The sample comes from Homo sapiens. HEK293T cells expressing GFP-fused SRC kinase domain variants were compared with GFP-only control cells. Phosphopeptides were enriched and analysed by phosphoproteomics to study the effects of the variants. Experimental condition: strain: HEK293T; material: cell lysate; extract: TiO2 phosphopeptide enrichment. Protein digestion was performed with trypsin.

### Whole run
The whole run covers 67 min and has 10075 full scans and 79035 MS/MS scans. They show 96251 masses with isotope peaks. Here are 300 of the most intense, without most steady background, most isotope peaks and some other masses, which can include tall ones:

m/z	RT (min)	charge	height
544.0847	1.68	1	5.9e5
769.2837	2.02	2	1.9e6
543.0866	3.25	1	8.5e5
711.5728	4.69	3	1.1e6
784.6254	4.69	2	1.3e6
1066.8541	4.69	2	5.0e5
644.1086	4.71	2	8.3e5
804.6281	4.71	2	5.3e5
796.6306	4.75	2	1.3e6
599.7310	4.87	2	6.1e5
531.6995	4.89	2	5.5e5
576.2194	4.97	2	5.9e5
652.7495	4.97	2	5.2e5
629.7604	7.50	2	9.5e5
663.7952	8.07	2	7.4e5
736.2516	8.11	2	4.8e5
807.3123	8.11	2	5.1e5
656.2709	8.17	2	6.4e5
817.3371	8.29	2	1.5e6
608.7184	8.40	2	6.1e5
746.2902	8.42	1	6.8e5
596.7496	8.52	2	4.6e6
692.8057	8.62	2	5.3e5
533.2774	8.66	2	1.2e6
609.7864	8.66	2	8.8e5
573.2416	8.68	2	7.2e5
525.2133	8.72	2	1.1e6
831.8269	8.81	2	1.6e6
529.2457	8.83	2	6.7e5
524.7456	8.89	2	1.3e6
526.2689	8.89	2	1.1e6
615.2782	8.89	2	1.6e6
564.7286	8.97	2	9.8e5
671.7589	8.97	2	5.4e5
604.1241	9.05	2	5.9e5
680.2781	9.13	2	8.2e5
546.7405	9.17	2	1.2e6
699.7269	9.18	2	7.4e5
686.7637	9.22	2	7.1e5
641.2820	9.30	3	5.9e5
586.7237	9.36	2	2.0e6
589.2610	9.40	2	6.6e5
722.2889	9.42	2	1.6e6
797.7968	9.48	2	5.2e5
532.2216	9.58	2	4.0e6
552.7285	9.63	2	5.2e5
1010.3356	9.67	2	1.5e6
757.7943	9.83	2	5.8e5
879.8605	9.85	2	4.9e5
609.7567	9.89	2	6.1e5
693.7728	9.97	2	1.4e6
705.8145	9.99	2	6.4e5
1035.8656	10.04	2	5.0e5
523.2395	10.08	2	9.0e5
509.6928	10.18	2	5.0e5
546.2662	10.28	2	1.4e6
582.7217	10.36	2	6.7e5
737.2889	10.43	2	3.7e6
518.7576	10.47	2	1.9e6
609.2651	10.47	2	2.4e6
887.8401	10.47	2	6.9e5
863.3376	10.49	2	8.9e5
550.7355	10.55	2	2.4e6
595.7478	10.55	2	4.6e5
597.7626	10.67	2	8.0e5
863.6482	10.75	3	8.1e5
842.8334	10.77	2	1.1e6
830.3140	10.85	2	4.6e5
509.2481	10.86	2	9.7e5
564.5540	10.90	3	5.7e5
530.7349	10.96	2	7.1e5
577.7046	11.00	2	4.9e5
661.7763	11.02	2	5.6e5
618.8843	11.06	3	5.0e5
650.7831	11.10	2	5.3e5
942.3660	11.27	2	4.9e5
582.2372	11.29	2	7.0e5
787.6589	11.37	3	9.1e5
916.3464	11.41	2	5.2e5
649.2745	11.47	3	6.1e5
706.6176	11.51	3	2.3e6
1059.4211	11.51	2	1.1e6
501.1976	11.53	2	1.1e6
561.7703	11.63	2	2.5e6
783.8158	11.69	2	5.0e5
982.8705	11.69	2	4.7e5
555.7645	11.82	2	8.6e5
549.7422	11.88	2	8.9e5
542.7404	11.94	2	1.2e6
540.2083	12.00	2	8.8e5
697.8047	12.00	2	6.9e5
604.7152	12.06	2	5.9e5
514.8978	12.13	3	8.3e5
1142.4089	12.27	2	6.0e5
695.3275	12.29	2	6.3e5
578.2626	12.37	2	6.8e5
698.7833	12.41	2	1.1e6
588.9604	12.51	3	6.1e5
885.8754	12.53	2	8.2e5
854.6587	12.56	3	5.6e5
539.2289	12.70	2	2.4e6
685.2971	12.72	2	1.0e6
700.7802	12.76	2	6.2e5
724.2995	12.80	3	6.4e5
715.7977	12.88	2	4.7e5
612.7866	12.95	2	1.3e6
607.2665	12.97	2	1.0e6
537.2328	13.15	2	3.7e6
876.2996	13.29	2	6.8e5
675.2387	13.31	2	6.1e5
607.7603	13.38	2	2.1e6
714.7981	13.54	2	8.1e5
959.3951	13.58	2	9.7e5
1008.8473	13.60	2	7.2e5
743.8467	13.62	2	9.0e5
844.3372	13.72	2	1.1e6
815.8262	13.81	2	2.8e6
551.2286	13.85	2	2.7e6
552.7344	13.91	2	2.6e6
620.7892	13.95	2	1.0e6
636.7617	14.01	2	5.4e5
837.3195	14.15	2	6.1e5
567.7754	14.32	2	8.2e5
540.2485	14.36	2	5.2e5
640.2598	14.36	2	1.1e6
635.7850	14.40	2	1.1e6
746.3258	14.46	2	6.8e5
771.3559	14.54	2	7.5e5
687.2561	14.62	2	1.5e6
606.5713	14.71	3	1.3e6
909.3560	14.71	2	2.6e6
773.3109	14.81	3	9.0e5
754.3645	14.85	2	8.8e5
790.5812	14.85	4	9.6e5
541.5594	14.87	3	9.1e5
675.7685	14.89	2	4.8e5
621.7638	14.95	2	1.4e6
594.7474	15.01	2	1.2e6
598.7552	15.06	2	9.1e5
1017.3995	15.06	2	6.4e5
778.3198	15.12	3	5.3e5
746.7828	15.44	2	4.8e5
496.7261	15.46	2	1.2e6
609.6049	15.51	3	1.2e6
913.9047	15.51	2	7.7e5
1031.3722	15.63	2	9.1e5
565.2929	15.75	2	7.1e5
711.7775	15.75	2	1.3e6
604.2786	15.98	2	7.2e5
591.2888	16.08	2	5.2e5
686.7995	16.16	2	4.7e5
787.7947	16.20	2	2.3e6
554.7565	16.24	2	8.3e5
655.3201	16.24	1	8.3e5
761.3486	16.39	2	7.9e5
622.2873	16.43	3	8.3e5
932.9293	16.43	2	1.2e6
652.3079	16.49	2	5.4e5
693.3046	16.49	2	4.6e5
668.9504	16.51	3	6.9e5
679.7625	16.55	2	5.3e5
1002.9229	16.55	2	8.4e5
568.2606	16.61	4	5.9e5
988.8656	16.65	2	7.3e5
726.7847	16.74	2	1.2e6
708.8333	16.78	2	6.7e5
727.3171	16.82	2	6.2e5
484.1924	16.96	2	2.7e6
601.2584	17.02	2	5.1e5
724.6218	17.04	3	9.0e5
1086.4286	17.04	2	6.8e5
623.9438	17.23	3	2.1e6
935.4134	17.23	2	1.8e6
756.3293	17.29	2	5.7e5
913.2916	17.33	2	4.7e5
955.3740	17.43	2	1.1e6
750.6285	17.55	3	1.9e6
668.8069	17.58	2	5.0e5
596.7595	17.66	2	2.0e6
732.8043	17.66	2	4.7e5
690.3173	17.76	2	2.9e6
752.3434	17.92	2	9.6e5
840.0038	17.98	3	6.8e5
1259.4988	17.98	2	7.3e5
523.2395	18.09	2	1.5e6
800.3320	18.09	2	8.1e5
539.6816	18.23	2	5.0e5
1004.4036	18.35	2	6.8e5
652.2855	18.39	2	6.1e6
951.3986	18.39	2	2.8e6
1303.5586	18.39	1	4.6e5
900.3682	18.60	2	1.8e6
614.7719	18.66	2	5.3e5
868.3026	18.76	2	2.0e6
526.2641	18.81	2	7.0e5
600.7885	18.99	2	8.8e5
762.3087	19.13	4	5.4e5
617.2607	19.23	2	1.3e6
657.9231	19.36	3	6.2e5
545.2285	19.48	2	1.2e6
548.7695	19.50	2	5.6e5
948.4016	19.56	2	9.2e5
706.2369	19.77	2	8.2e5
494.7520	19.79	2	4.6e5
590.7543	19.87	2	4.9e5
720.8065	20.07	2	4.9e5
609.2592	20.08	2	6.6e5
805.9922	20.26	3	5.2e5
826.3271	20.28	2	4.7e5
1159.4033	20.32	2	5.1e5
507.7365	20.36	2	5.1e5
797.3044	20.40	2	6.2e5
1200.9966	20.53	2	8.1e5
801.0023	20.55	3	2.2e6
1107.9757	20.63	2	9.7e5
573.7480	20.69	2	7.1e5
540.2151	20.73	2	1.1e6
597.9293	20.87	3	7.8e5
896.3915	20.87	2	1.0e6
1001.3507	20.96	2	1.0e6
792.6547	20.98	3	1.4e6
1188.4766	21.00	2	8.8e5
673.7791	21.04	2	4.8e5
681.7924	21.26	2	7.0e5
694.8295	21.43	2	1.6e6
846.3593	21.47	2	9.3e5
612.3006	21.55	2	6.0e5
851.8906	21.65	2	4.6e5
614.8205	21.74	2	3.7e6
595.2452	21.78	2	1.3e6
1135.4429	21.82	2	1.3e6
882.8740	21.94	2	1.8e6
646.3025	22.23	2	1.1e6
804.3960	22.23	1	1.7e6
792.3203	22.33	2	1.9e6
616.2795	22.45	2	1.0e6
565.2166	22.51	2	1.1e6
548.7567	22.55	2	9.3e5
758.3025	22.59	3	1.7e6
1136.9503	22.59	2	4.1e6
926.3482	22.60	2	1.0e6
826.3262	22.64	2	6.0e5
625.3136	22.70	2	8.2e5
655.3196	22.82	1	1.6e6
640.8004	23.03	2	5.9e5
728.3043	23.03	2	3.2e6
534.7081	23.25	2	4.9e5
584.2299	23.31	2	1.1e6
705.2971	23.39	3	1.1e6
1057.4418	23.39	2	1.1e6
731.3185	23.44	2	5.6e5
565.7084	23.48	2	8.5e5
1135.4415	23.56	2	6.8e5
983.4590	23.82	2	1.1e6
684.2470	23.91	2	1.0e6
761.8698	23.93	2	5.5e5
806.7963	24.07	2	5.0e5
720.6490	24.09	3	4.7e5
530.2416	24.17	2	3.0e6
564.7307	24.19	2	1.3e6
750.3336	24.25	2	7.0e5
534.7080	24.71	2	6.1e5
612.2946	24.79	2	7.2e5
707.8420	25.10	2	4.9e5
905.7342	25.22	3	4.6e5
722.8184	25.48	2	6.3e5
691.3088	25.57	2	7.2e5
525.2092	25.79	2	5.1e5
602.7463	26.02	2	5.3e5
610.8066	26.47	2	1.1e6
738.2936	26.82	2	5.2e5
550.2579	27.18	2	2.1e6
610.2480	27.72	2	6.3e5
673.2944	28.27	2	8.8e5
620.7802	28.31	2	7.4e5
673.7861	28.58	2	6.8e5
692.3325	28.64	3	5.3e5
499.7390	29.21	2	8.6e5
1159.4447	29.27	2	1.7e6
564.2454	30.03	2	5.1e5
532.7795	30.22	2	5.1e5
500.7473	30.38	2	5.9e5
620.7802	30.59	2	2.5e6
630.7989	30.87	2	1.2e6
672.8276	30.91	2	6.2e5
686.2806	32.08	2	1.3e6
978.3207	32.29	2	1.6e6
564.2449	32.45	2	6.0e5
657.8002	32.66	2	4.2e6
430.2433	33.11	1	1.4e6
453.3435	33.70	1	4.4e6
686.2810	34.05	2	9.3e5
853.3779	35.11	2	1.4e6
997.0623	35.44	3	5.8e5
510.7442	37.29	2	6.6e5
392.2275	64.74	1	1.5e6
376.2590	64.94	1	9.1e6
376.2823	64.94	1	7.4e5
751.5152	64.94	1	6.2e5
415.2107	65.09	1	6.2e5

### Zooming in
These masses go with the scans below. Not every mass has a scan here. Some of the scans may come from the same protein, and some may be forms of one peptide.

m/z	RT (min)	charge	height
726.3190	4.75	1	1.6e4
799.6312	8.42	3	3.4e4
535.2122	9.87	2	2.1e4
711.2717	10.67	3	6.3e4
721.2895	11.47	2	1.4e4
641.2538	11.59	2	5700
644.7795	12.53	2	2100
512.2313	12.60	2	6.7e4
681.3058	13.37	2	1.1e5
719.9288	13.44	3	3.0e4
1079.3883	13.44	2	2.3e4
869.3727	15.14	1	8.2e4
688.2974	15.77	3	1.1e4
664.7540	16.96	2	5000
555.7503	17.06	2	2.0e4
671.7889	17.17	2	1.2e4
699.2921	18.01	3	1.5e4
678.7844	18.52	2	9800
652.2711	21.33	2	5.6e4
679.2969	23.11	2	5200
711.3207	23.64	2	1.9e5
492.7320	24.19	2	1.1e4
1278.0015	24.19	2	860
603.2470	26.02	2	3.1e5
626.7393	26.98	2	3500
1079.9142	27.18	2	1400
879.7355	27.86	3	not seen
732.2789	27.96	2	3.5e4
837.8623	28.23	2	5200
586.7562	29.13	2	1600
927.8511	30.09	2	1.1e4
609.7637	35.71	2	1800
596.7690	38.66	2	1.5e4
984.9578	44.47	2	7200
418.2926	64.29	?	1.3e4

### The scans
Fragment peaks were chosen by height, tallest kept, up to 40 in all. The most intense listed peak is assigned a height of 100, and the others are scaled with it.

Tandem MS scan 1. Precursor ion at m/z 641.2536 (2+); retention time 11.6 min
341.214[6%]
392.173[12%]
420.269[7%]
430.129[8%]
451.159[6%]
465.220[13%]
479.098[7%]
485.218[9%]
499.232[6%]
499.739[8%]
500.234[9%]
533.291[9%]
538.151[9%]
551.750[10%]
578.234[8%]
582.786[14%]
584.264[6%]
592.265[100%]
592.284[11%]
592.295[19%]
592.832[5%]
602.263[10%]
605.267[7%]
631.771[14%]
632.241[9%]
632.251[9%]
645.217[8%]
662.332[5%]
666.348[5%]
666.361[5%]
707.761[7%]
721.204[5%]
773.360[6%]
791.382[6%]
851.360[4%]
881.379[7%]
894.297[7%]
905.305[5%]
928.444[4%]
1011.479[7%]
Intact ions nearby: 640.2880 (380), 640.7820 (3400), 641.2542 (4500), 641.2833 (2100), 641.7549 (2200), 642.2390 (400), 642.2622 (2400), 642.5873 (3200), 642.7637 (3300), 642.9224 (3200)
Leading candidate: ADS[Phospho]HEEGSLEK
Probability: 99%
Peak labels: {"533.291": "y5", "662.332": "y6", "791.382": "y7", "928.444": "y8", "773.360": "y7-H2O", "499.232": "y9-H3PO4^2", "592.265": "parent-H3PO4^2", "632.251": "parent-H2O^2"}

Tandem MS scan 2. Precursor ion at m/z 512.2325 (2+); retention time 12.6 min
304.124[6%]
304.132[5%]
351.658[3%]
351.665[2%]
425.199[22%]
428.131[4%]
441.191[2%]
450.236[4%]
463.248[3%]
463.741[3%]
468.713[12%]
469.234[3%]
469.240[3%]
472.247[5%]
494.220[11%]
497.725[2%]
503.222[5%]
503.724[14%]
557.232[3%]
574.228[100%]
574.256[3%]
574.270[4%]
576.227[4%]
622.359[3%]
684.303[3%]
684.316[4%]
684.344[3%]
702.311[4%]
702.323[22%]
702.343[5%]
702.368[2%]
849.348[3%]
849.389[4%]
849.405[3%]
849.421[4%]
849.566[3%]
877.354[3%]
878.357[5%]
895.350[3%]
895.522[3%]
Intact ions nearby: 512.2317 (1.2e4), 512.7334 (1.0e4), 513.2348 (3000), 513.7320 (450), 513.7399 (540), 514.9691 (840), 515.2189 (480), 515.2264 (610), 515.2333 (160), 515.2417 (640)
Leading candidate: SSFKPY[Phospho]SK
Probability: 98%
Peak labels: {"574.228": "y4", "702.323": "y5", "351.665": "y5^2", "849.389": "y6", "425.199": "y6^2", "468.713": "y7^2", "450.236": "b4", "877.354": "b7", "684.316": "y5-H2O", "304.132": "b3-H2O", "463.248": "parent-H3PO4^2", "503.222": "parent-H2O^2", "503.724": "parent-NH3^2"}

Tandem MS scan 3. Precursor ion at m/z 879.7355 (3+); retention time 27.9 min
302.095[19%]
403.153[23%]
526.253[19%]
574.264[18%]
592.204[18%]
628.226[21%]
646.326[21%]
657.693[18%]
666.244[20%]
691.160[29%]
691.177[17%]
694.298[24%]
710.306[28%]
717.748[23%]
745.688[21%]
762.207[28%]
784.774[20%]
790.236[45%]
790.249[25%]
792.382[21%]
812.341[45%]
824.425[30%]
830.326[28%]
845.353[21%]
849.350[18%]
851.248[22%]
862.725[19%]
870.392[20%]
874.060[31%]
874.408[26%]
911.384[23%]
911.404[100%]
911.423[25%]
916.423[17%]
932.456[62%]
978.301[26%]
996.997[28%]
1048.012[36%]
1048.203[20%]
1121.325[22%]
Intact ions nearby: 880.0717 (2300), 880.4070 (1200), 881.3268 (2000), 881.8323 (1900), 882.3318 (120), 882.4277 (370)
Leading candidate: DGEDQTQDTELVETRPAGDGTFQK
Probability: 60%
Runners-up: other [40%]
Peak labels: {"824.425": "y15^2", "932.456": "y17^2", "302.095": "b3", "628.226": "b6-H2O", "874.060": "parent-NH3^3"}

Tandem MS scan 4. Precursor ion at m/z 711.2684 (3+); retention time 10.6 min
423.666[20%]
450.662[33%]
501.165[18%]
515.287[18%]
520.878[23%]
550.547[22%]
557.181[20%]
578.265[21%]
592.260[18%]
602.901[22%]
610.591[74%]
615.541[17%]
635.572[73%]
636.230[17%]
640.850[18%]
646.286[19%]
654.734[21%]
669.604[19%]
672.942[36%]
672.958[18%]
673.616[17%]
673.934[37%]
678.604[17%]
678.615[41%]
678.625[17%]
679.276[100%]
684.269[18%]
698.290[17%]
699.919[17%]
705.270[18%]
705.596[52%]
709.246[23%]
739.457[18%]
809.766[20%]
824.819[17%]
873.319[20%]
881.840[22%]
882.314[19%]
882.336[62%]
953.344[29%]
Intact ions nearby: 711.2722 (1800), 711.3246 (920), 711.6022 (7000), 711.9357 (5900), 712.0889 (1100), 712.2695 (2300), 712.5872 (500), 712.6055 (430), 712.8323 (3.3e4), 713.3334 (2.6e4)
Leading candidate: IDASKNEEDEGHS[Phospho]NSS[Phospho]PR
Probability: 55%
Runners-up: IDASKNEEDEGHSNS[Phospho]S[Phospho]PR [20%]; IDASKNEEDEGHS[Phospho]NS[Phospho]SPR [15%]
The fragments leave the site open.
Peak labels, taking the likeliest candidate: {"501.165": "y8^2", "873.319": "y14^2", "515.287": "b5", "423.666": "y7-H3PO4^2", "557.181": "y9-NH3^2", "881.840": "b16-H3PO4^2", "678.615": "parent-H3PO4^3", "705.270": "parent-H2O^3", "705.596": "parent-NH3^3"}

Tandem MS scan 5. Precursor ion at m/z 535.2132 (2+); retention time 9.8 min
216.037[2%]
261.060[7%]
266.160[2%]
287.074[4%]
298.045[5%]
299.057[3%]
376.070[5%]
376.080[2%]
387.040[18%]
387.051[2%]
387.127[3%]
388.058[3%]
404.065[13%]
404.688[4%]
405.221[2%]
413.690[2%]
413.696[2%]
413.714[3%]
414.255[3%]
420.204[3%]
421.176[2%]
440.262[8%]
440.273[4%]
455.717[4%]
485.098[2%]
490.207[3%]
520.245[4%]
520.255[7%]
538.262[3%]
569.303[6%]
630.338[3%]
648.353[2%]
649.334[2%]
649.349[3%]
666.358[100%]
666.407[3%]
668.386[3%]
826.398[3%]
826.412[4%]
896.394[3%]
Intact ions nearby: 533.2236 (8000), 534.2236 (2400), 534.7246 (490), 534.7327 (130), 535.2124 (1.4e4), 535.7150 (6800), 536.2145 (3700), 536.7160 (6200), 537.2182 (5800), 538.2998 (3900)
Leading candidate: Y[Phospho]C[Carbamidomethyl]PEGVHK
Probability: 99%
Peak labels: {"440.262": "y4", "569.303": "y5", "666.358": "y6", "826.398": "y7", "413.696": "y7^2", "404.065": "b2", "266.160": "y2-H2O", "648.353": "y6-H2O", "649.334": "y6-NH3", "404.688": "y7-H2O^2", "376.070": "a2", "520.255": "internal PEGVH"}

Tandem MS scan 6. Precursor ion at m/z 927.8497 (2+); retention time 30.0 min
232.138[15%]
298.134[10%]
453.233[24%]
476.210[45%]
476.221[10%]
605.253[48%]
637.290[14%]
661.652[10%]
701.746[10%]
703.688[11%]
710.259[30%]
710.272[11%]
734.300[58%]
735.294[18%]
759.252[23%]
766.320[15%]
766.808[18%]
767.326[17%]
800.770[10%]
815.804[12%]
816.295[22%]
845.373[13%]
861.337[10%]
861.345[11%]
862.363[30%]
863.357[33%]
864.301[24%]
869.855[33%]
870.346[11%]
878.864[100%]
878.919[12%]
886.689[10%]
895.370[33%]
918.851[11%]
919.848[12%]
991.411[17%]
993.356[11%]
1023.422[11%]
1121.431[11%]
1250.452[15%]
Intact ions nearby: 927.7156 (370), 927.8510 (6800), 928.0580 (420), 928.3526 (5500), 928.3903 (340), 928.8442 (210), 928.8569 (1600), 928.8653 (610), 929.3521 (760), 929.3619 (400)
Leading candidate: [Gln->pyro-Glu]-QLLDS[Phospho]DEEQEEDEGR
Probability: 99%
Peak labels: {"232.138": "y2", "476.210": "y4", "605.253": "y5", "734.300": "y6", "862.363": "y7", "991.411": "y8", "701.746": "y11^2", "759.252": "y12^2", "815.804": "y13^2", "453.233": "b4", "864.301": "b7", "993.356": "b8", "1250.452": "b10", "710.259": "y12-H3PO4^2", "766.808": "y13-H3PO4^2", "637.290": "b6-H3PO4", "766.320": "b7-H3PO4", "895.370": "b8-H3PO4", "1023.422": "b9-H3PO4", "878.864": "parent-H3PO4^2", "918.851": "parent-H2O^2"}

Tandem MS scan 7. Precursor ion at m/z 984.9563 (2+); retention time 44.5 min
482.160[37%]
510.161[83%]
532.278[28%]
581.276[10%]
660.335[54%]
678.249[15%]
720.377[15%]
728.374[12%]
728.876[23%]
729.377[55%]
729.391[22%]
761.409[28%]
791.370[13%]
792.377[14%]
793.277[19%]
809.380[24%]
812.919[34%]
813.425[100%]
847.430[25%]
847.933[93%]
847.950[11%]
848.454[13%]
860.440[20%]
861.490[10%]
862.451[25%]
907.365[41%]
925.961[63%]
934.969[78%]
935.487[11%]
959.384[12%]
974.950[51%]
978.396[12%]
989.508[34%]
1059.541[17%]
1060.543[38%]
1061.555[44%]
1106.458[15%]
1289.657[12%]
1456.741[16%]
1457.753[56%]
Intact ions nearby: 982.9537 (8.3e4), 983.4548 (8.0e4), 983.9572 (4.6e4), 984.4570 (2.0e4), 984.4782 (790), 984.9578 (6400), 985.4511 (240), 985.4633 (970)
Leading candidate: GLTAPDAEM[Oxidation]LYMQEVER
Probability: 60%
Runners-up: other [40%]
Peak labels: {"532.278": "y4", "660.335": "y5", "791.370": "y6"}

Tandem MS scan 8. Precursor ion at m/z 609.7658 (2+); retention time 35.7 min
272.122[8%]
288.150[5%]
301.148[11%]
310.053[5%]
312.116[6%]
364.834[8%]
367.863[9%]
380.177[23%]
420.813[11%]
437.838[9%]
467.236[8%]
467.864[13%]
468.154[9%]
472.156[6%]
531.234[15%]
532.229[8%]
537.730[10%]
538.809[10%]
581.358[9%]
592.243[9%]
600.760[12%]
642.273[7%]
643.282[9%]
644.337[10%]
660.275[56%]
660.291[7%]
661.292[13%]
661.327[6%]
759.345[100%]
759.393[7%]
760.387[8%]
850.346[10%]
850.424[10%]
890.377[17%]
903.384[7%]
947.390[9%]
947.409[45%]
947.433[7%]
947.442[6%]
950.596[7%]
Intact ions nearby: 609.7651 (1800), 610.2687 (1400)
Leading candidate: DGVGMVEY[Phospho]LR
Probability: 99%
Peak labels: {"531.234": "y3", "660.275": "y4", "759.345": "y5", "380.177": "y5^2", "890.377": "y6", "947.409": "y7", "272.122": "b3", "600.760": "parent-H2O^2"}

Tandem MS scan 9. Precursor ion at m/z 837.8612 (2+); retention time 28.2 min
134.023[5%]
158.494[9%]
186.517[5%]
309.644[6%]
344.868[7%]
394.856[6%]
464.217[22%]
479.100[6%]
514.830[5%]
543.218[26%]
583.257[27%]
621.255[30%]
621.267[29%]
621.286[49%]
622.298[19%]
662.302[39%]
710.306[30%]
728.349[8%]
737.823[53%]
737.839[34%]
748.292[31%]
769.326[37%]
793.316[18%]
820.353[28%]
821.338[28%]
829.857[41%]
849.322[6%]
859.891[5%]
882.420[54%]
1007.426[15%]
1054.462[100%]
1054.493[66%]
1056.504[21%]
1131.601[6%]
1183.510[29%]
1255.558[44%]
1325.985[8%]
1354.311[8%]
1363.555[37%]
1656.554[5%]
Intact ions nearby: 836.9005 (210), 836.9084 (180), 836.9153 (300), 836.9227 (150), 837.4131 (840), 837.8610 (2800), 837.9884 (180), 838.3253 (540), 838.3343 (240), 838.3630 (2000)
Leading candidate: AEGYAEGDLTLY[Phospho]HR
Probability: 99%
Peak labels: {"769.326": "y5", "882.420": "y6", "1054.462": "y8", "1183.510": "y9", "737.823": "y12^2", "621.255": "b6", "1007.426": "b10", "1363.555": "b12", "583.257": "y9-H2O^2"}

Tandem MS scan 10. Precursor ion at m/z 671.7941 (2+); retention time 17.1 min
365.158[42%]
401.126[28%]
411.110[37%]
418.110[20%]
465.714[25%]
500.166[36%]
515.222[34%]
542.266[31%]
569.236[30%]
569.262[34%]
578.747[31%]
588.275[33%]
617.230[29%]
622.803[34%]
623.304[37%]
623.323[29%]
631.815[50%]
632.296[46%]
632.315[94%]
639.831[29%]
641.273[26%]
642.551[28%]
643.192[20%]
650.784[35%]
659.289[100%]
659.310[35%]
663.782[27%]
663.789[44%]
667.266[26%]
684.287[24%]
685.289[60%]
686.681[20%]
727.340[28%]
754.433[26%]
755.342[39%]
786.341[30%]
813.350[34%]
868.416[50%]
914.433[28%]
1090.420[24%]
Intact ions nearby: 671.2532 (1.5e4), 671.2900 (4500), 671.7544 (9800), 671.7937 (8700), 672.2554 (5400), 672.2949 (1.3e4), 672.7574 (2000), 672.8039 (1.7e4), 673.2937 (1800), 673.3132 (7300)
Leading candidate: PRDAEDAIY[Phospho]GR
Probability: 60%
Runners-up: other [40%]
Peak labels: {"659.289": "y5", "569.262": "b5", "684.287": "b6", "755.342": "b7", "868.416": "b8", "667.266": "b6-NH3", "727.340": "a7", "622.803": "parent-H3PO4^2", "623.304": "parent-H3PO4^2 13C"}

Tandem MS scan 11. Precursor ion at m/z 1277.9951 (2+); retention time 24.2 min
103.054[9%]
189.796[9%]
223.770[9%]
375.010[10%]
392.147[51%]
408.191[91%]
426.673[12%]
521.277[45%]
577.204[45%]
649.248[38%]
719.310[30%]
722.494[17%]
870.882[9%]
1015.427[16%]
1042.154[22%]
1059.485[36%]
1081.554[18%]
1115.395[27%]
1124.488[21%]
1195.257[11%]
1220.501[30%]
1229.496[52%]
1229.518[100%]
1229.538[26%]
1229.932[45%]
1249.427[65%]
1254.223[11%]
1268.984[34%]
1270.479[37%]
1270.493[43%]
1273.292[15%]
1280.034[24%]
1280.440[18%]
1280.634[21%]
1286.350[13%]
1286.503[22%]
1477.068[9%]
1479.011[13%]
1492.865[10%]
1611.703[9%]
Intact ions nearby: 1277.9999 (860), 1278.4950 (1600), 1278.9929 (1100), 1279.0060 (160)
Leading candidate: GGSC[Carbamidomethyl]SQAAC[Carbamidomethyl]SNSAQGSDES[Phospho]LITC[Carbamidomethyl]K
Probability: 45%
Runners-up: GGSC[Carbamidomethyl]SQAAC[Carbamidomethyl]SNSAQGS[Phospho]DESLITC[Carbamidomethyl]K [10%]; other [45%]
The fragments leave the site open.
Peak labels, taking the likeliest candidate: {"408.191": "y3", "521.277": "y4", "577.204": "b6", "1268.984": "parent-H2O^2"}

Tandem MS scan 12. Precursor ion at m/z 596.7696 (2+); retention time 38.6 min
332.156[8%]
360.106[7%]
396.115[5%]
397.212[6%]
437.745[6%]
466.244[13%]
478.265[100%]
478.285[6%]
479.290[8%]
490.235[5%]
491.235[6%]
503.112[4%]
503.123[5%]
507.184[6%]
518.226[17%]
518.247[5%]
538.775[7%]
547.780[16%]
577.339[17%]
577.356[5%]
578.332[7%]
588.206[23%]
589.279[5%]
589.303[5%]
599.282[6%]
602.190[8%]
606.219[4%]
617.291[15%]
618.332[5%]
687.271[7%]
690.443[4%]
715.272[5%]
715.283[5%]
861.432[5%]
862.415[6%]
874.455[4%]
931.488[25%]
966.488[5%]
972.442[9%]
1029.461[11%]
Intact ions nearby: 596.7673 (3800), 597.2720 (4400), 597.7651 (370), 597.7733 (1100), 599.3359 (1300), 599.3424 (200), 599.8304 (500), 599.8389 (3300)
Leading candidate: YGS[Phospho]DIVPFSK
Probability: 99%
Peak labels: {"478.265": "y4", "577.339": "y5", "972.442": "y8", "1029.461": "y9", "503.123": "b4", "715.272": "b6", "874.455": "y8-H3PO4", "437.745": "y8-H3PO4^2", "931.488": "y9-H3PO4", "466.244": "y9-H3PO4^2", "518.226": "b5-H3PO4", "617.291": "b6-H3PO4", "687.271": "a6", "547.780": "parent-H3PO4^2", "396.115": "internal S[Phospho]DI"}

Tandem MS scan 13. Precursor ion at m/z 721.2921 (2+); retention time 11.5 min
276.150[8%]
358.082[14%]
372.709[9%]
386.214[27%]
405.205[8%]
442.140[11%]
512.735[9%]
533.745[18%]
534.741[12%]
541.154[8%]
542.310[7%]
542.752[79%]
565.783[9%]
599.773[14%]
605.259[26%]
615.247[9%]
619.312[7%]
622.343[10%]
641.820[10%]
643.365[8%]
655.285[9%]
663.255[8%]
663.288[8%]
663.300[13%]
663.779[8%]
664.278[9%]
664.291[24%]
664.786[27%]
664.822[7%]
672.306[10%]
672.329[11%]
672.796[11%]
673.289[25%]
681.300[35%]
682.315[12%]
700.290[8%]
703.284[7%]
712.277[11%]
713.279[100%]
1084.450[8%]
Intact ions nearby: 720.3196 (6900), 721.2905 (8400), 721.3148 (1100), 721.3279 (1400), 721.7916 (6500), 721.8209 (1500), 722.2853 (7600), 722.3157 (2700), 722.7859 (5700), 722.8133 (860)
Leading candidate: Y[Phospho]NPY[Phospho]TTRPNR
Probability: 85%
Runners-up: Y[Phospho]NPYT[Phospho]TRPNR [10%]
The fragments leave the site open.
Peak labels, taking the likeliest candidate: {"386.214": "y3", "542.310": "y4", "643.365": "y5", "372.709": "y6^2", "542.752": "y8^2", "599.773": "y9^2", "358.082": "b2", "533.745": "y8-H2O^2", "672.306": "parent-H3PO4^2", "712.277": "parent-H2O^2", "442.140": "internal PY[Phospho]T"}

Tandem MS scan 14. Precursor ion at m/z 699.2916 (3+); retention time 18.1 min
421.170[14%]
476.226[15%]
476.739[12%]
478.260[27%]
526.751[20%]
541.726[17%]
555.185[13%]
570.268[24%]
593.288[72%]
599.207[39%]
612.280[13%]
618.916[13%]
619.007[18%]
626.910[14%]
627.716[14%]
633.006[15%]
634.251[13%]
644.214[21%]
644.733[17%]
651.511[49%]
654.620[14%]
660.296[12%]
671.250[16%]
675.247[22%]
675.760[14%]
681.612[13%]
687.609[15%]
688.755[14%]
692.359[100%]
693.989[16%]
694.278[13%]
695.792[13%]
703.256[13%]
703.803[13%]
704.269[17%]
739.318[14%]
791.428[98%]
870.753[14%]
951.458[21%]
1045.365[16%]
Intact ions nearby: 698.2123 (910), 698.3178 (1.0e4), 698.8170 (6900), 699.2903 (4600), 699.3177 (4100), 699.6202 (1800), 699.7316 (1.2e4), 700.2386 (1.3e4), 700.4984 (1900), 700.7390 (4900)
Leading candidate: KEDDSS[Phospho]QSSTC[Carbamidomethyl]VVDTTTR
Probability: 25%
Runners-up: KEDDS[Phospho]SQSSTC[Carbamidomethyl]VVDTTTR [25%]; KEDDSSQS[Phospho]STC[Carbamidomethyl]VVDTTTR [20%]; KEDDSSQSS[Phospho]TC[Carbamidomethyl]VVDTTTR [10%]; other [20%]
The fragments leave the site open.
Peak labels, taking the likeliest candidate: {"478.260": "y4", "593.288": "y5", "692.359": "y6", "791.428": "y7", "951.458": "y8", "476.226": "y8^2", "526.751": "y9^2", "570.268": "y10^2", "644.214": "b11-H2O^2"}

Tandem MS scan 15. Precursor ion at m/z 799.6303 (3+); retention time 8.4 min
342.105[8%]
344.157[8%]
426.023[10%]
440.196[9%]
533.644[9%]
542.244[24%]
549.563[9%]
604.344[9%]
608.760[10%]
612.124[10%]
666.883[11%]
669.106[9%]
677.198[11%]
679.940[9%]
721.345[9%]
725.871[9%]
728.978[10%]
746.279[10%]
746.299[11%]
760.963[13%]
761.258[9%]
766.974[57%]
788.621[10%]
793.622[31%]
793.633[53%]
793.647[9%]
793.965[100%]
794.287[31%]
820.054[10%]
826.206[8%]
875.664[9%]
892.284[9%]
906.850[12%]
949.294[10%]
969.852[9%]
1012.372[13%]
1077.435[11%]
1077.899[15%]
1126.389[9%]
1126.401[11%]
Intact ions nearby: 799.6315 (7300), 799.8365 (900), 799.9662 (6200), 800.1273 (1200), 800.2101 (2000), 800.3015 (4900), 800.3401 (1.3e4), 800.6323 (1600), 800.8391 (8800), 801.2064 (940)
Leading candidate: ENQSEGKGS[Phospho]DSDS[Phospho]EGDNPEKK
Probability: 15%
Runners-up: ENQSEGKGSDS[Phospho]DS[Phospho]EGDNPEKK [10%]; ENQS[Phospho]EGKGSDSDS[Phospho]EGDNPEKK [10%]; ENQSEGKGS[Phospho]DS[Phospho]DSEGDNPEKK [10%]; other [55%]
The fragments leave the site open.
Peak labels, taking the likeliest candidate: {"969.852": "y17^2", "344.157": "a3", "766.974": "parent-H3PO4^3", "793.622": "parent-H2O^3", "793.965": "parent-NH3^3"}

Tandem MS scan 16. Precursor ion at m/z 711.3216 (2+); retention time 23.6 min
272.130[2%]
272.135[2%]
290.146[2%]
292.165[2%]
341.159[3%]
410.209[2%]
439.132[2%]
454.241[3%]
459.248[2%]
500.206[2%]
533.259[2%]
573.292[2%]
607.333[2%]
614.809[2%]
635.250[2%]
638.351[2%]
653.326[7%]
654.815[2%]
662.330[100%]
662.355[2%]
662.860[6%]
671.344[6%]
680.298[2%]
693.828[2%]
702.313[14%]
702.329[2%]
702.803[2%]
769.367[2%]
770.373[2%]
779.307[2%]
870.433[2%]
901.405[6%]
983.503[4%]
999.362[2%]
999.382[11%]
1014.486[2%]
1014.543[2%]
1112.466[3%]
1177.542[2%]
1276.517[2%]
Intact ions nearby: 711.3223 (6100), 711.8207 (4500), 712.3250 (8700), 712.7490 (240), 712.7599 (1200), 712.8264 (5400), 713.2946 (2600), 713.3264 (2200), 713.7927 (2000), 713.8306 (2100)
Leading candidate: RDS[Phospho]LTGSSDLYK
Probability: 99%
Peak labels: {"769.367": "y7", "870.433": "y8", "983.503": "y9", "272.135": "b2", "439.132": "b3", "999.382": "b9", "1112.466": "b10", "292.165": "y2-H2O", "341.159": "b3-H3PO4", "454.241": "b4-H3PO4", "635.250": "b5-H2O", "779.307": "b7-H2O", "901.405": "b9-H3PO4", "1014.486": "b10-H3PO4", "1177.542": "b11-H3PO4", "662.330": "parent-H3PO4^2", "702.313": "parent-H2O^2", "702.803": "parent-NH3^2"}

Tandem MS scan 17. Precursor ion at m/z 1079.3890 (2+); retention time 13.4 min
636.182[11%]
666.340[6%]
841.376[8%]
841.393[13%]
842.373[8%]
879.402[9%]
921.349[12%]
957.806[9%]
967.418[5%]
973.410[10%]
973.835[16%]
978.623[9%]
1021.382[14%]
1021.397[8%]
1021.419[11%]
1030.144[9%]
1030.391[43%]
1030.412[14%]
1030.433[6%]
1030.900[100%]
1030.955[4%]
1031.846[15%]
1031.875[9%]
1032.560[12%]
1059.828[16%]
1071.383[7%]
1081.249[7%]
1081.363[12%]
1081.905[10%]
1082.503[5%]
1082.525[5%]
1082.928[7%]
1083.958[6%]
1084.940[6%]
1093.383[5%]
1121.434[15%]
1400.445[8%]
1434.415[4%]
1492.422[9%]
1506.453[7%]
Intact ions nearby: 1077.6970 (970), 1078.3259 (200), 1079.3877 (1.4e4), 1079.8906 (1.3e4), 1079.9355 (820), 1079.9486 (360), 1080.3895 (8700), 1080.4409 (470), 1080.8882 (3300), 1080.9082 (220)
Leading candidate: HIVSNDSS[Phospho]DS[Phospho]DDESHEPK
Probability: 10%
Runners-up: HIVS[Phospho]NDSSDS[Phospho]DDESHEPK [10%]; HIVSNDSS[Phospho]DSDDES[Phospho]HEPK [10%]; HIVSNDS[Phospho]SDS[Phospho]DDESHEPK [5%]; other [65%]
The fragments leave the site open.
Peak labels, taking the likeliest candidate: {"841.376": "y7", "1492.422": "y12", "957.806": "b16^2", "1030.391": "parent-H3PO4^2", "842.373": "y7 13C", "1030.900": "parent-H3PO4^2 13C"}

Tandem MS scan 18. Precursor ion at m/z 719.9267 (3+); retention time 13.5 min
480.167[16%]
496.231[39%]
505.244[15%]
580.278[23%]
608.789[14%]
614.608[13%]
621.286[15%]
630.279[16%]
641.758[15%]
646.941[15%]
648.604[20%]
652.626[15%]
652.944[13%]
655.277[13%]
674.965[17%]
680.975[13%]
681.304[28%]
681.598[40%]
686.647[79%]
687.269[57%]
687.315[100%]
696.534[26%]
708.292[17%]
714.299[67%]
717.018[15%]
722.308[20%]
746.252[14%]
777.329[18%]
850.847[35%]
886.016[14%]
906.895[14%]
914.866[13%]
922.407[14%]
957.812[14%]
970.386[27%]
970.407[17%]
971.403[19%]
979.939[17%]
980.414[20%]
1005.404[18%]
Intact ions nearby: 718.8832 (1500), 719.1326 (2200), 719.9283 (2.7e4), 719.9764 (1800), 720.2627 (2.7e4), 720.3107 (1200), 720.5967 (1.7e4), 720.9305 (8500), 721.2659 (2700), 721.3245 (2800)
Leading candidate: HIVS[Phospho]NDSSDSDDES[Phospho]HEPK
Probability: 10%
Runners-up: HIVSNDSSDS[Phospho]DDES[Phospho]HEPK [10%]; HIVSNDSS[Phospho]DSDDES[Phospho]HEPK [10%]; HIVS[Phospho]NDSSDS[Phospho]DDESHEPK [5%]; other [65%]
The fragments leave the site open.
Peak labels, taking the likeliest candidate: {"957.812": "b16^2", "687.269": "parent-H3PO4^3"}

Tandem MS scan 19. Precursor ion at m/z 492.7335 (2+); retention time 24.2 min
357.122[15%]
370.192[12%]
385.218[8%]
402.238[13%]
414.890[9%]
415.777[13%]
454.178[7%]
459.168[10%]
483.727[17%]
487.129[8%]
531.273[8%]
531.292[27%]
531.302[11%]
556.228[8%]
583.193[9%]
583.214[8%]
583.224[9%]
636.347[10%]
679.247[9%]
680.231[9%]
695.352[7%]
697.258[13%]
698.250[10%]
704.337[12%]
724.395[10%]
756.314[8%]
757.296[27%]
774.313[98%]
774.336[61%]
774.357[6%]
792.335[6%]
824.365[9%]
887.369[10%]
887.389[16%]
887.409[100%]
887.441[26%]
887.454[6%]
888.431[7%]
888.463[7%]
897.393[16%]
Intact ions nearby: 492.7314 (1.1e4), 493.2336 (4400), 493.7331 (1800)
Leading candidate: PLY[Phospho]ENLR
Probability: 99%
Peak labels: {"531.292": "y4", "774.313": "y5", "887.409": "y6", "454.178": "b3", "583.214": "b4", "697.258": "b5", "385.218": "y3-NH3", "756.314": "y5-H2O", "757.296": "y5-NH3", "679.247": "b5-H2O", "680.231": "b5-NH3", "792.335": "b6-H2O", "483.727": "parent-H2O^2", "357.122": "internal LY[Phospho]"}

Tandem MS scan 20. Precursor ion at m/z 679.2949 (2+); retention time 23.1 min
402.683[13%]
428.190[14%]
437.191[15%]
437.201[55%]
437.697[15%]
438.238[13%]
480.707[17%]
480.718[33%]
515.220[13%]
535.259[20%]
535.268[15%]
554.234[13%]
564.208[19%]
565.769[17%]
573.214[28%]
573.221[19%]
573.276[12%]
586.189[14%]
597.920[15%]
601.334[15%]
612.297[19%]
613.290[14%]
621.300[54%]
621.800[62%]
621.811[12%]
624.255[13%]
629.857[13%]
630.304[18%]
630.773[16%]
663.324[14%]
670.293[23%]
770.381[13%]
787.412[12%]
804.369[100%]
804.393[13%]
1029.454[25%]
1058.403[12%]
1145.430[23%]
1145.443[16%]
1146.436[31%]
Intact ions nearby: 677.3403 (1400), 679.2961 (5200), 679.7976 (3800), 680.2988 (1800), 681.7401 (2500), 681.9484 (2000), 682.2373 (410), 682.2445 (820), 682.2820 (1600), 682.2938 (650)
Leading candidate: VLSSS[Phospho]PGDSC[Carbamidomethyl]LR
Probability: 75%
Runners-up: other [25%]
Peak labels: {"535.268": "y4", "804.369": "y7", "402.683": "y7^2", "1058.403": "y9", "1145.430": "y10", "573.221": "y10^2", "437.201": "y8-H3PO4^2", "480.718": "y9-H3PO4^2", "564.208": "y10-H2O^2", "630.304": "parent-H3PO4^2", "670.293": "parent-H2O^2", "1146.436": "y10 13C"}

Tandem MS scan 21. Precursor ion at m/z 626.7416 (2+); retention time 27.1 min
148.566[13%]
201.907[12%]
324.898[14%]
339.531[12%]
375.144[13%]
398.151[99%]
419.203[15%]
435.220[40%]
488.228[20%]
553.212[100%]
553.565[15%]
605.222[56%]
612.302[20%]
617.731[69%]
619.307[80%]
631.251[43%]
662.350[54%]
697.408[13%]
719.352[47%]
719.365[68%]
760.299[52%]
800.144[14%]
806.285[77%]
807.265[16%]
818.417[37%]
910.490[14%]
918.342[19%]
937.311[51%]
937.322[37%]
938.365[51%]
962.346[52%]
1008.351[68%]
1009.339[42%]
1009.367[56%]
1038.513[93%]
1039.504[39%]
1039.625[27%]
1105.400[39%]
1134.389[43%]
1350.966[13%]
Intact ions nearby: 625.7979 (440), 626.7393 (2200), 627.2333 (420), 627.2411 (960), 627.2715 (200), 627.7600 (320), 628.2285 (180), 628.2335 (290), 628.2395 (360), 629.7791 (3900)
Leading candidate: FPAMSDAY[Phospho]DR
Probability: 90%
Peak labels: {"806.285": "y6", "937.311": "y7", "1008.351": "y8", "1105.400": "y9", "553.212": "y9^2", "631.251": "b6-H2O", "617.731": "parent-H2O^2"}

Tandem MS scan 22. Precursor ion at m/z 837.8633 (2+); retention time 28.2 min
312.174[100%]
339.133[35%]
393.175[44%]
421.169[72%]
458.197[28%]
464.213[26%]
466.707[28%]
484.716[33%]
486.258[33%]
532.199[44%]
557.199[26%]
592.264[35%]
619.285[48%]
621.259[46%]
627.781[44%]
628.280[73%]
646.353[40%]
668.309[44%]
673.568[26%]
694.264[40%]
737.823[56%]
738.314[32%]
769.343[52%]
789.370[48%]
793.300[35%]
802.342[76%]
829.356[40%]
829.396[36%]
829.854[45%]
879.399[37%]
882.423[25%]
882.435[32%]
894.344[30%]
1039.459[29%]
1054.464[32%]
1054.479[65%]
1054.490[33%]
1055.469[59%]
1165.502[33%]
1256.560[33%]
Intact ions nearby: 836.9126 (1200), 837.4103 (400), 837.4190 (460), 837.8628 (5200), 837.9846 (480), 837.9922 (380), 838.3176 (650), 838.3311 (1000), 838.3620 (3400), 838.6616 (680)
Same precursor as scan 9 and at about the same time. The peaks in common include that scan's b6, y5, y6, y8 and y12^2.
Leading candidate: AEGYAEGDLTLY[Phospho]HR
Probability: 99%
Peak labels: {"312.174": "y2", "769.343": "y5", "882.423": "y6", "1054.464": "y8", "592.264": "y9^2", "627.781": "y10^2", "737.823": "y12^2", "802.342": "y13^2", "421.169": "b4", "621.259": "b6", "793.300": "b8", "1165.502": "y9-H2O", "393.175": "a4", "829.356": "parent-NH3^2", "829.854": "parent-NH3^2 13C"}

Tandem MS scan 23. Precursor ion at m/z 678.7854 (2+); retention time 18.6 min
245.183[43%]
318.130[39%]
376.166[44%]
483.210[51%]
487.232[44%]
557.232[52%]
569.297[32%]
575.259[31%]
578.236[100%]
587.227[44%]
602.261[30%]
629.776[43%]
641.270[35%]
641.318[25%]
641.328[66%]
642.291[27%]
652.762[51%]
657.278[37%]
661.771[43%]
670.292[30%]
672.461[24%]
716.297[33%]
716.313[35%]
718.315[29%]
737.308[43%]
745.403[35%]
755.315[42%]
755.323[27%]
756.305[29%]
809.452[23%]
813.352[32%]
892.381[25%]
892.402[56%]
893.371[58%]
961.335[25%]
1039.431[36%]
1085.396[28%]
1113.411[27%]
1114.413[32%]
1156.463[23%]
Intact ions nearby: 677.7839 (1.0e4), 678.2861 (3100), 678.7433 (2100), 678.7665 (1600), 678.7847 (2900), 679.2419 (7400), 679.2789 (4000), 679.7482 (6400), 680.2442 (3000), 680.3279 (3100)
Leading candidate: TTDFHNPGY[Phospho]PK
Probability: 99%
Peak labels: {"641.270": "y5", "755.315": "y6", "892.381": "y7", "1039.431": "y8", "318.130": "b3", "602.261": "b5", "716.297": "b6", "813.352": "b7", "1113.411": "b9", "1114.413": "b9 13C"}

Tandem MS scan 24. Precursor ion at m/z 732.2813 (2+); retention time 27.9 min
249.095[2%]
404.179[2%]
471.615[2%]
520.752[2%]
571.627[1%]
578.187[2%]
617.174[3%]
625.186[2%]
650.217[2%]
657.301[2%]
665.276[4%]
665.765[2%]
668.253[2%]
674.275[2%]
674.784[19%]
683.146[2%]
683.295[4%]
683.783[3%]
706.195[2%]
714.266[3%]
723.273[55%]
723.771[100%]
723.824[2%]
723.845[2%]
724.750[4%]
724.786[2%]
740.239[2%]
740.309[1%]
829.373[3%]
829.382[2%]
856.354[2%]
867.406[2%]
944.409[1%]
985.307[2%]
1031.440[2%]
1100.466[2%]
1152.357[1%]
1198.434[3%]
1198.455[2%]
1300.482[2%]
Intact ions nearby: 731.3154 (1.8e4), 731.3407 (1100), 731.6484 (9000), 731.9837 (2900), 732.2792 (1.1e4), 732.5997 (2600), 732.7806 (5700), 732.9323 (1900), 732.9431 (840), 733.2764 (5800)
Leading candidate: QHS[Phospho]SDSFDDAFK
Probability: 85%
Runners-up: other [15%]
Peak labels: {"829.373": "y7", "944.409": "y8", "1031.440": "y9", "1198.434": "y10", "668.253": "y11^2", "1100.466": "y10-H3PO4", "617.174": "b5-H2O", "650.217": "b11-H2O^2", "683.295": "parent-H3PO4^2", "723.273": "parent-H2O^2", "723.771": "parent-NH3^2"}

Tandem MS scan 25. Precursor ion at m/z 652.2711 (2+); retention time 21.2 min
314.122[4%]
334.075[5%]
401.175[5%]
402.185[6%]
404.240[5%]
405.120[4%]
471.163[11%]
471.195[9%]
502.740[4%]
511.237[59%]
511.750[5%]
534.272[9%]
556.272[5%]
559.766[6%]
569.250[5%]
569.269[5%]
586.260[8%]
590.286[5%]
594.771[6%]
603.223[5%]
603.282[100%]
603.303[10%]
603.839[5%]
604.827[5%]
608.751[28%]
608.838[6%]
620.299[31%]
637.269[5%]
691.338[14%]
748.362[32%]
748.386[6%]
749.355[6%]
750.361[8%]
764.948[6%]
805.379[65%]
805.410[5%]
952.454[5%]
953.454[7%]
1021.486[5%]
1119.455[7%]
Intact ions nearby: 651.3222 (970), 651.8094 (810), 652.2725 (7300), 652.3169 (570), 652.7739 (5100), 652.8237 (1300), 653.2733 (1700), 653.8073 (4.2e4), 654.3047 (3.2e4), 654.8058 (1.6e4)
Leading candidate: SPS[Phospho]FGGASEASAR
Probability: 98%
Peak labels: {"620.299": "y6", "691.338": "y7", "748.362": "y8", "805.379": "y9", "952.454": "y10", "1119.455": "y11", "608.751": "y12^2", "1021.486": "y11-H3PO4", "511.237": "y11-H3PO4^2", "559.766": "y12-H3PO4^2", "334.075": "b3-H2O", "401.175": "b4-H3PO4", "586.260": "b7-H3PO4", "603.282": "parent-H3PO4^2"}

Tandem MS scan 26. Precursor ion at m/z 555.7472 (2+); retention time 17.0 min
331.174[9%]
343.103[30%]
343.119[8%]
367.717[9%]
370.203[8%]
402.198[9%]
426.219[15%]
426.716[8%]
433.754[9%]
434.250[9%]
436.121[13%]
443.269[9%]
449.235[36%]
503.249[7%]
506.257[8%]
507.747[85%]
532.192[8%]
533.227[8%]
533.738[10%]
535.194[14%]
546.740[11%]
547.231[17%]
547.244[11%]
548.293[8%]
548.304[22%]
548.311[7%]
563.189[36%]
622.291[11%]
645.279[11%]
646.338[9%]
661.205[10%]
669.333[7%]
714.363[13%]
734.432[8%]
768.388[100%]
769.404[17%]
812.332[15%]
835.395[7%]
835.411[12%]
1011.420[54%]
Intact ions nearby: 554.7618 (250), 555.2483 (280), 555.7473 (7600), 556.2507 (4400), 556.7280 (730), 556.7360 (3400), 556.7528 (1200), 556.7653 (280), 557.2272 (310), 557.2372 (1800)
Leading candidate: VY[Phospho]GYVTNSK
Probability: 99%
Peak labels: {"449.235": "y4", "548.304": "y5", "768.388": "y7", "1011.420": "y8", "343.103": "b2", "563.189": "b4", "535.194": "a4", "546.740": "parent-H2O^2", "547.231": "parent-NH3^2", "402.198": "internal VTNS", "547.244": "parent-H2O^2 13C"}

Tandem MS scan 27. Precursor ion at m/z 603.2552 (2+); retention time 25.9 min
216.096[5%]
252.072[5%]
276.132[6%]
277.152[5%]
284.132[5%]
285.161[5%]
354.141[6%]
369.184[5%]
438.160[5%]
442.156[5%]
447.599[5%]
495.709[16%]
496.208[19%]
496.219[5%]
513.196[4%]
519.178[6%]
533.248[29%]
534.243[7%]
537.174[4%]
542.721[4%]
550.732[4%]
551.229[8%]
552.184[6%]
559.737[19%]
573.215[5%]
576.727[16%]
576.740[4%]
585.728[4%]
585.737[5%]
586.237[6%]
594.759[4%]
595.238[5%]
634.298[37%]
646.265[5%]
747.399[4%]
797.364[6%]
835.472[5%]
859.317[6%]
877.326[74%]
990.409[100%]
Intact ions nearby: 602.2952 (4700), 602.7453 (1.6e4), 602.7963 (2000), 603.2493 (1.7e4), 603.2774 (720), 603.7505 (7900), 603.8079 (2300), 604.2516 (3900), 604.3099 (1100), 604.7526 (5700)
Leading candidate: SQIY[Phospho]TWDGR
Probability: 99%
Peak labels: {"533.248": "y4", "634.298": "y5", "877.326": "y6", "990.409": "y7", "495.709": "y7^2", "559.737": "y8^2", "216.096": "b2", "859.317": "y6-H2O", "550.732": "y8-H2O^2", "551.229": "y8-NH3^2", "496.208": "y7^2 13C"}

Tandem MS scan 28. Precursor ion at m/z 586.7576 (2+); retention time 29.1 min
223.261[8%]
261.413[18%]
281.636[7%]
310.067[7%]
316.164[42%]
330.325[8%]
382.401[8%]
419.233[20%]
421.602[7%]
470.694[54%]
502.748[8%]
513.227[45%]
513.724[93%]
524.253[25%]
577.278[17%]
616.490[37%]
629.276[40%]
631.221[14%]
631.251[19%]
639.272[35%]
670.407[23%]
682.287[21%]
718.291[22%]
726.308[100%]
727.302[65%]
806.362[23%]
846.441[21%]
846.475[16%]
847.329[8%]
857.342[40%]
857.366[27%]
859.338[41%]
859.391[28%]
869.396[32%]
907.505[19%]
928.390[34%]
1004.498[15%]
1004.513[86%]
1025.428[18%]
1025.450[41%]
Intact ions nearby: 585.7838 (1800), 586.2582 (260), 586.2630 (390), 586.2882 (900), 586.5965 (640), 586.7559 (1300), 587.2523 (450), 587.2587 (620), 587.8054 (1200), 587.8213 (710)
Against scan 21, this peptide measures about 79.97 Da lighter. Shifted by that mass, divided by the ion's charge: that scan's y6 to 726.308, y7 to 857.342, y8 to 928.390, y9 to 1025.428, y9^2 to 513.227.
Leading candidate: FPAMSDAYDR
Probability: 99%
Peak labels: {"524.253": "y4", "639.272": "y5", "726.308": "y6", "857.342": "y7", "928.390": "y8", "1025.428": "y9", "513.227": "y9^2", "316.164": "b3", "631.251": "b6-H2O"}

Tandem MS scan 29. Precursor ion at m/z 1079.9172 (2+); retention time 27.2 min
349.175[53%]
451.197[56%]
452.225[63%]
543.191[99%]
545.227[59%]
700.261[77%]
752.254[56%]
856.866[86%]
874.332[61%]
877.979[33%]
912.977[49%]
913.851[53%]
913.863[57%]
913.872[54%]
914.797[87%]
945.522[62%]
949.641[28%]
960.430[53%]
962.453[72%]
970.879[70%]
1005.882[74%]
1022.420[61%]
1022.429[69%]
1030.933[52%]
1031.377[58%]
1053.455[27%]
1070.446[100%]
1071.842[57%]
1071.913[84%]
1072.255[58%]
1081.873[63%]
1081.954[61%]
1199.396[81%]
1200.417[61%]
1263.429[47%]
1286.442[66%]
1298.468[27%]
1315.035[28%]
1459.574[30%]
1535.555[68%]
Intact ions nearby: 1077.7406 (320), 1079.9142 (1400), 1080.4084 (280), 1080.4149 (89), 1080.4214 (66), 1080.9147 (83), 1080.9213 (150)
Leading candidate: SMNPNVSMVSS[Phospho]ASSSPS[Phospho]SSR
Probability: 15%
Runners-up: SMNPNVSMVSS[Phospho]ASSS[Phospho]PSSSR [15%]; SMNPNVSMVSS[Phospho]ASSSPSSS[Phospho]R [10%]; SMNPNVSMVSS[Phospho]ASSSPSS[Phospho]SR [10%]; other [50%]
The fragments leave the site open.
Peak labels, taking the likeliest candidate: {"700.261": "y6", "874.332": "y8", "1199.396": "y11", "1298.468": "y12", "913.851": "y17^2", "970.879": "y18^2", "960.430": "b9", "1459.574": "b14", "1030.933": "parent-H3PO4^2"}

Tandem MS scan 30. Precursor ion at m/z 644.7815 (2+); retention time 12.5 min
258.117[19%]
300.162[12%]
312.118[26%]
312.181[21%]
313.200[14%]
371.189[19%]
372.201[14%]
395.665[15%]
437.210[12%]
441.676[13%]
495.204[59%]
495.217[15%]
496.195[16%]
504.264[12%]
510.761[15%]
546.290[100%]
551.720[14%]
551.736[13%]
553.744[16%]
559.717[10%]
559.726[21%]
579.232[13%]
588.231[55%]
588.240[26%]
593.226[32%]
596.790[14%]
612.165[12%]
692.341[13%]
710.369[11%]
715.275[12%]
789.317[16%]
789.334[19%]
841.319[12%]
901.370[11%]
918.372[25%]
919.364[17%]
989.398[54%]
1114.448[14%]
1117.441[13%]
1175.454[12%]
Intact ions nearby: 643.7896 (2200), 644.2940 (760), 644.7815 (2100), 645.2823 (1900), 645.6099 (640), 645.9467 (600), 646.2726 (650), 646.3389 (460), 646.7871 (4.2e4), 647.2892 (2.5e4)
Leading candidate: LGEAEY[Phospho]PHHR
Probability: 99%
Peak labels: {"312.181": "y2", "546.290": "y4", "789.317": "y5", "918.372": "y6", "989.398": "y7", "495.204": "y7^2", "559.726": "y8^2", "1175.454": "y9", "588.231": "y9^2", "371.189": "b4", "1114.448": "b9", "579.232": "y9-H2O^2"}

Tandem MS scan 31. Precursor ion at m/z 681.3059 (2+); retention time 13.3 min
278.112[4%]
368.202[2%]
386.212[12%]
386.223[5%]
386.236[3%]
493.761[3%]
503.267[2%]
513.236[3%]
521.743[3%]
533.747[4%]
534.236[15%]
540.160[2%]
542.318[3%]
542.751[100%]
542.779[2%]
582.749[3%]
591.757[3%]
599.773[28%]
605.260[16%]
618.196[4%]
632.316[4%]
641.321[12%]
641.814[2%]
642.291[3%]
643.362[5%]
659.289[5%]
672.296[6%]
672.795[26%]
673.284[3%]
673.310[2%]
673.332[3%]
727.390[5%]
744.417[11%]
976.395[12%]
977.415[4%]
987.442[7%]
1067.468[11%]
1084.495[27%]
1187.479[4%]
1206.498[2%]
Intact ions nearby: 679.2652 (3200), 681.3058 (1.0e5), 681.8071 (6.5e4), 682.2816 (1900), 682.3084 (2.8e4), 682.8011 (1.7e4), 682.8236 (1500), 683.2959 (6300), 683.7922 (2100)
Compared with scan 13, this peptide measures about 79.97 Da lighter. Recurring here: that scan's y3, y4, y5, y8^2 and y9^2. Shifted by that mass: that scan's b2 to 278.112.
Leading candidate: YNPY[Phospho]TTRPNR
Probability: 99%
Peak labels: {"386.212": "y3", "542.318": "y4", "643.362": "y5", "744.417": "y6", "987.442": "y7", "1084.495": "y8", "542.751": "y8^2", "599.773": "y9^2", "278.112": "b2", "618.196": "b4", "976.395": "b7", "1187.479": "b9", "368.202": "y3-H2O", "727.390": "y6-NH3", "1067.468": "y8-NH3", "533.747": "y8-H2O^2", "534.236": "y8-NH3^2", "632.316": "parent-H3PO4^2", "672.296": "parent-H2O^2", "672.795": "parent-NH3^2"}

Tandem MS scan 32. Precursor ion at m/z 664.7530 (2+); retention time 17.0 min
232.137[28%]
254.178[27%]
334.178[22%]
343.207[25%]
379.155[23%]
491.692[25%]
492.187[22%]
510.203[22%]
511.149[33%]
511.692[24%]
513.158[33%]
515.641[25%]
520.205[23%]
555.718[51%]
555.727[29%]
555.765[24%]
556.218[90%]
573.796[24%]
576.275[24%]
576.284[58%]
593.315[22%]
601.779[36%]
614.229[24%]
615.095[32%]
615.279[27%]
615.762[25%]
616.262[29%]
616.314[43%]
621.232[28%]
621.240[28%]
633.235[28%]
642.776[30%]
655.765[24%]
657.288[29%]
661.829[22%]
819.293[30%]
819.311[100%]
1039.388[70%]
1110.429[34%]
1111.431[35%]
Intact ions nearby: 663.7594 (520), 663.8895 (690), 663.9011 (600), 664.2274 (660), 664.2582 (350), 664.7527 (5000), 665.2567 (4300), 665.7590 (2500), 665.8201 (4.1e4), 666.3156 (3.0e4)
Leading candidate: SMAGYY[Phospho]QESGR
Probability: 99%
Peak labels: {"232.137": "y2", "576.275": "y5", "819.311": "y6", "491.692": "y7^2", "1039.388": "y8", "520.205": "y8^2", "1110.429": "y9", "555.718": "y9^2", "621.240": "y10^2", "510.203": "b5", "511.692": "y8-NH3^2", "492.187": "b5-H2O", "615.762": "parent-H3PO4^2", "616.262": "parent-H3PO4^2 13C", "1111.431": "y9 13C"}

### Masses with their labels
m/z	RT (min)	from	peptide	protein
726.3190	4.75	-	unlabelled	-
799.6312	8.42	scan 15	ENQSEGKGS[Phospho]DSDS[Phospho]EGDNPEKK (only a guess)	VPS4A, if the peptide is right
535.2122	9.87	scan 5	Y[Phospho]C[Carbamidomethyl]PEGVHK	VRK1
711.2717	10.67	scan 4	IDASKNEEDEGHS[Phospho]NSS[Phospho]PR (site uncertain)	HNRNPD
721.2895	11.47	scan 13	Y[Phospho]NPY[Phospho]TTRPNR (site uncertain)	NXF1
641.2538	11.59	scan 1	ADS[Phospho]HEEGSLEK	BCORL1
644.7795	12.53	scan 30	LGEAEY[Phospho]PHHR	JADE3
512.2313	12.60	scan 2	SSFKPY[Phospho]SK	ZNF503 (or a close relative)
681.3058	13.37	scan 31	YNPY[Phospho]TTRPNR	NXF1
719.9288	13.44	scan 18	HIVS[Phospho]NDSSDSDDES[Phospho]HEPK (only a guess)	PLA2G4A, if the peptide is right
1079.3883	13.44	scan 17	HIVSNDSS[Phospho]DS[Phospho]DDESHEPK (only a guess)	PLA2G4A, if the peptide is right
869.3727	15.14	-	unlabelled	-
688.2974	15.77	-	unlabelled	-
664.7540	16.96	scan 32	SMAGYY[Phospho]QESGR	RECQL5
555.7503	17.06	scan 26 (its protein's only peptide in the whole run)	VY[Phospho]GYVTNSK	TRAPPC2L (rests on one peptide)
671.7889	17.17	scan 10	PRDAEDAIY[Phospho]GR (uncertain)	SRSF9, if the peptide is right
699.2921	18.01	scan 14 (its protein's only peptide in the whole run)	KEDDSS[Phospho]QSSTC[Carbamidomethyl]VVDTTTR (site uncertain)	TMEM201 (rests on one peptide)
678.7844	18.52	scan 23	TTDFHNPGY[Phospho]PK	FAM83D
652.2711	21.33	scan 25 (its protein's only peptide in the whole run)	SPS[Phospho]FGGASEASAR	TRAPPC12 (rests on one peptide)
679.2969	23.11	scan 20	VLSSS[Phospho]PGDSC[Carbamidomethyl]LR (uncertain)	PUM1, if the peptide is right
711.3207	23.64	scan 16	RDS[Phospho]LTGSSDLYK	PUM1
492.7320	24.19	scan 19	PLY[Phospho]ENLR	VRK1
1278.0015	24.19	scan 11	GGSC[Carbamidomethyl]SQAAC[Carbamidomethyl]SNSAQGSDES[Phospho]LITC[Carbamidomethyl]K (only a guess)	HLA-C, if the peptide is right
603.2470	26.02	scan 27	SQIY[Phospho]TWDGR	CMTR1
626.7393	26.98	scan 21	FPAMSDAY[Phospho]DR	PNP
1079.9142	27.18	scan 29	SMNPNVSMVSS[Phospho]ASSSPS[Phospho]SSR (only a guess)	SATB2, if the peptide is right
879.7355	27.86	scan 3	DGEDQTQDTELVETRPAGDGTFQK (uncertain)	HLA-C (or a close relative), if the peptide is right
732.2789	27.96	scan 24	QHS[Phospho]SDSFDDAFK	CMTR1
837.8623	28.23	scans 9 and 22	AEGYAEGDLTLY[Phospho]HR	FTSJ3
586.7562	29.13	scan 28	FPAMSDAYDR	PNP
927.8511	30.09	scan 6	[Gln->pyro-Glu]-QLLDS[Phospho]DEEQEEDEGR	TIMELESS
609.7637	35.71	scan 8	DGVGMVEY[Phospho]LR	SRSF9
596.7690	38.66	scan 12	YGS[Phospho]DIVPFSK	XRCC5
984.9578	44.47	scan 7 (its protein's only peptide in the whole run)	GLTAPDAEM[Oxidation]LYMQEVER (uncertain)	PTPN21, if the peptide is right (rests on one peptide)
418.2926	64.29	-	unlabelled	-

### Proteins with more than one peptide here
- Scans 5 and 19: 2 peptides of Serine/threonine-protein kinase VRK1 (VRK1, Q99986). These scans cover residues 204-211 and 315-321 of its 396 residues.
- Scans 24 and 27: 2 peptides of Cap-specific mRNA (nucleoside-2'-O-)-methyltransferase 1 (CMTR1, Q8N1G2). These scans cover residues 61-72 and 609-617 of its 835 residues.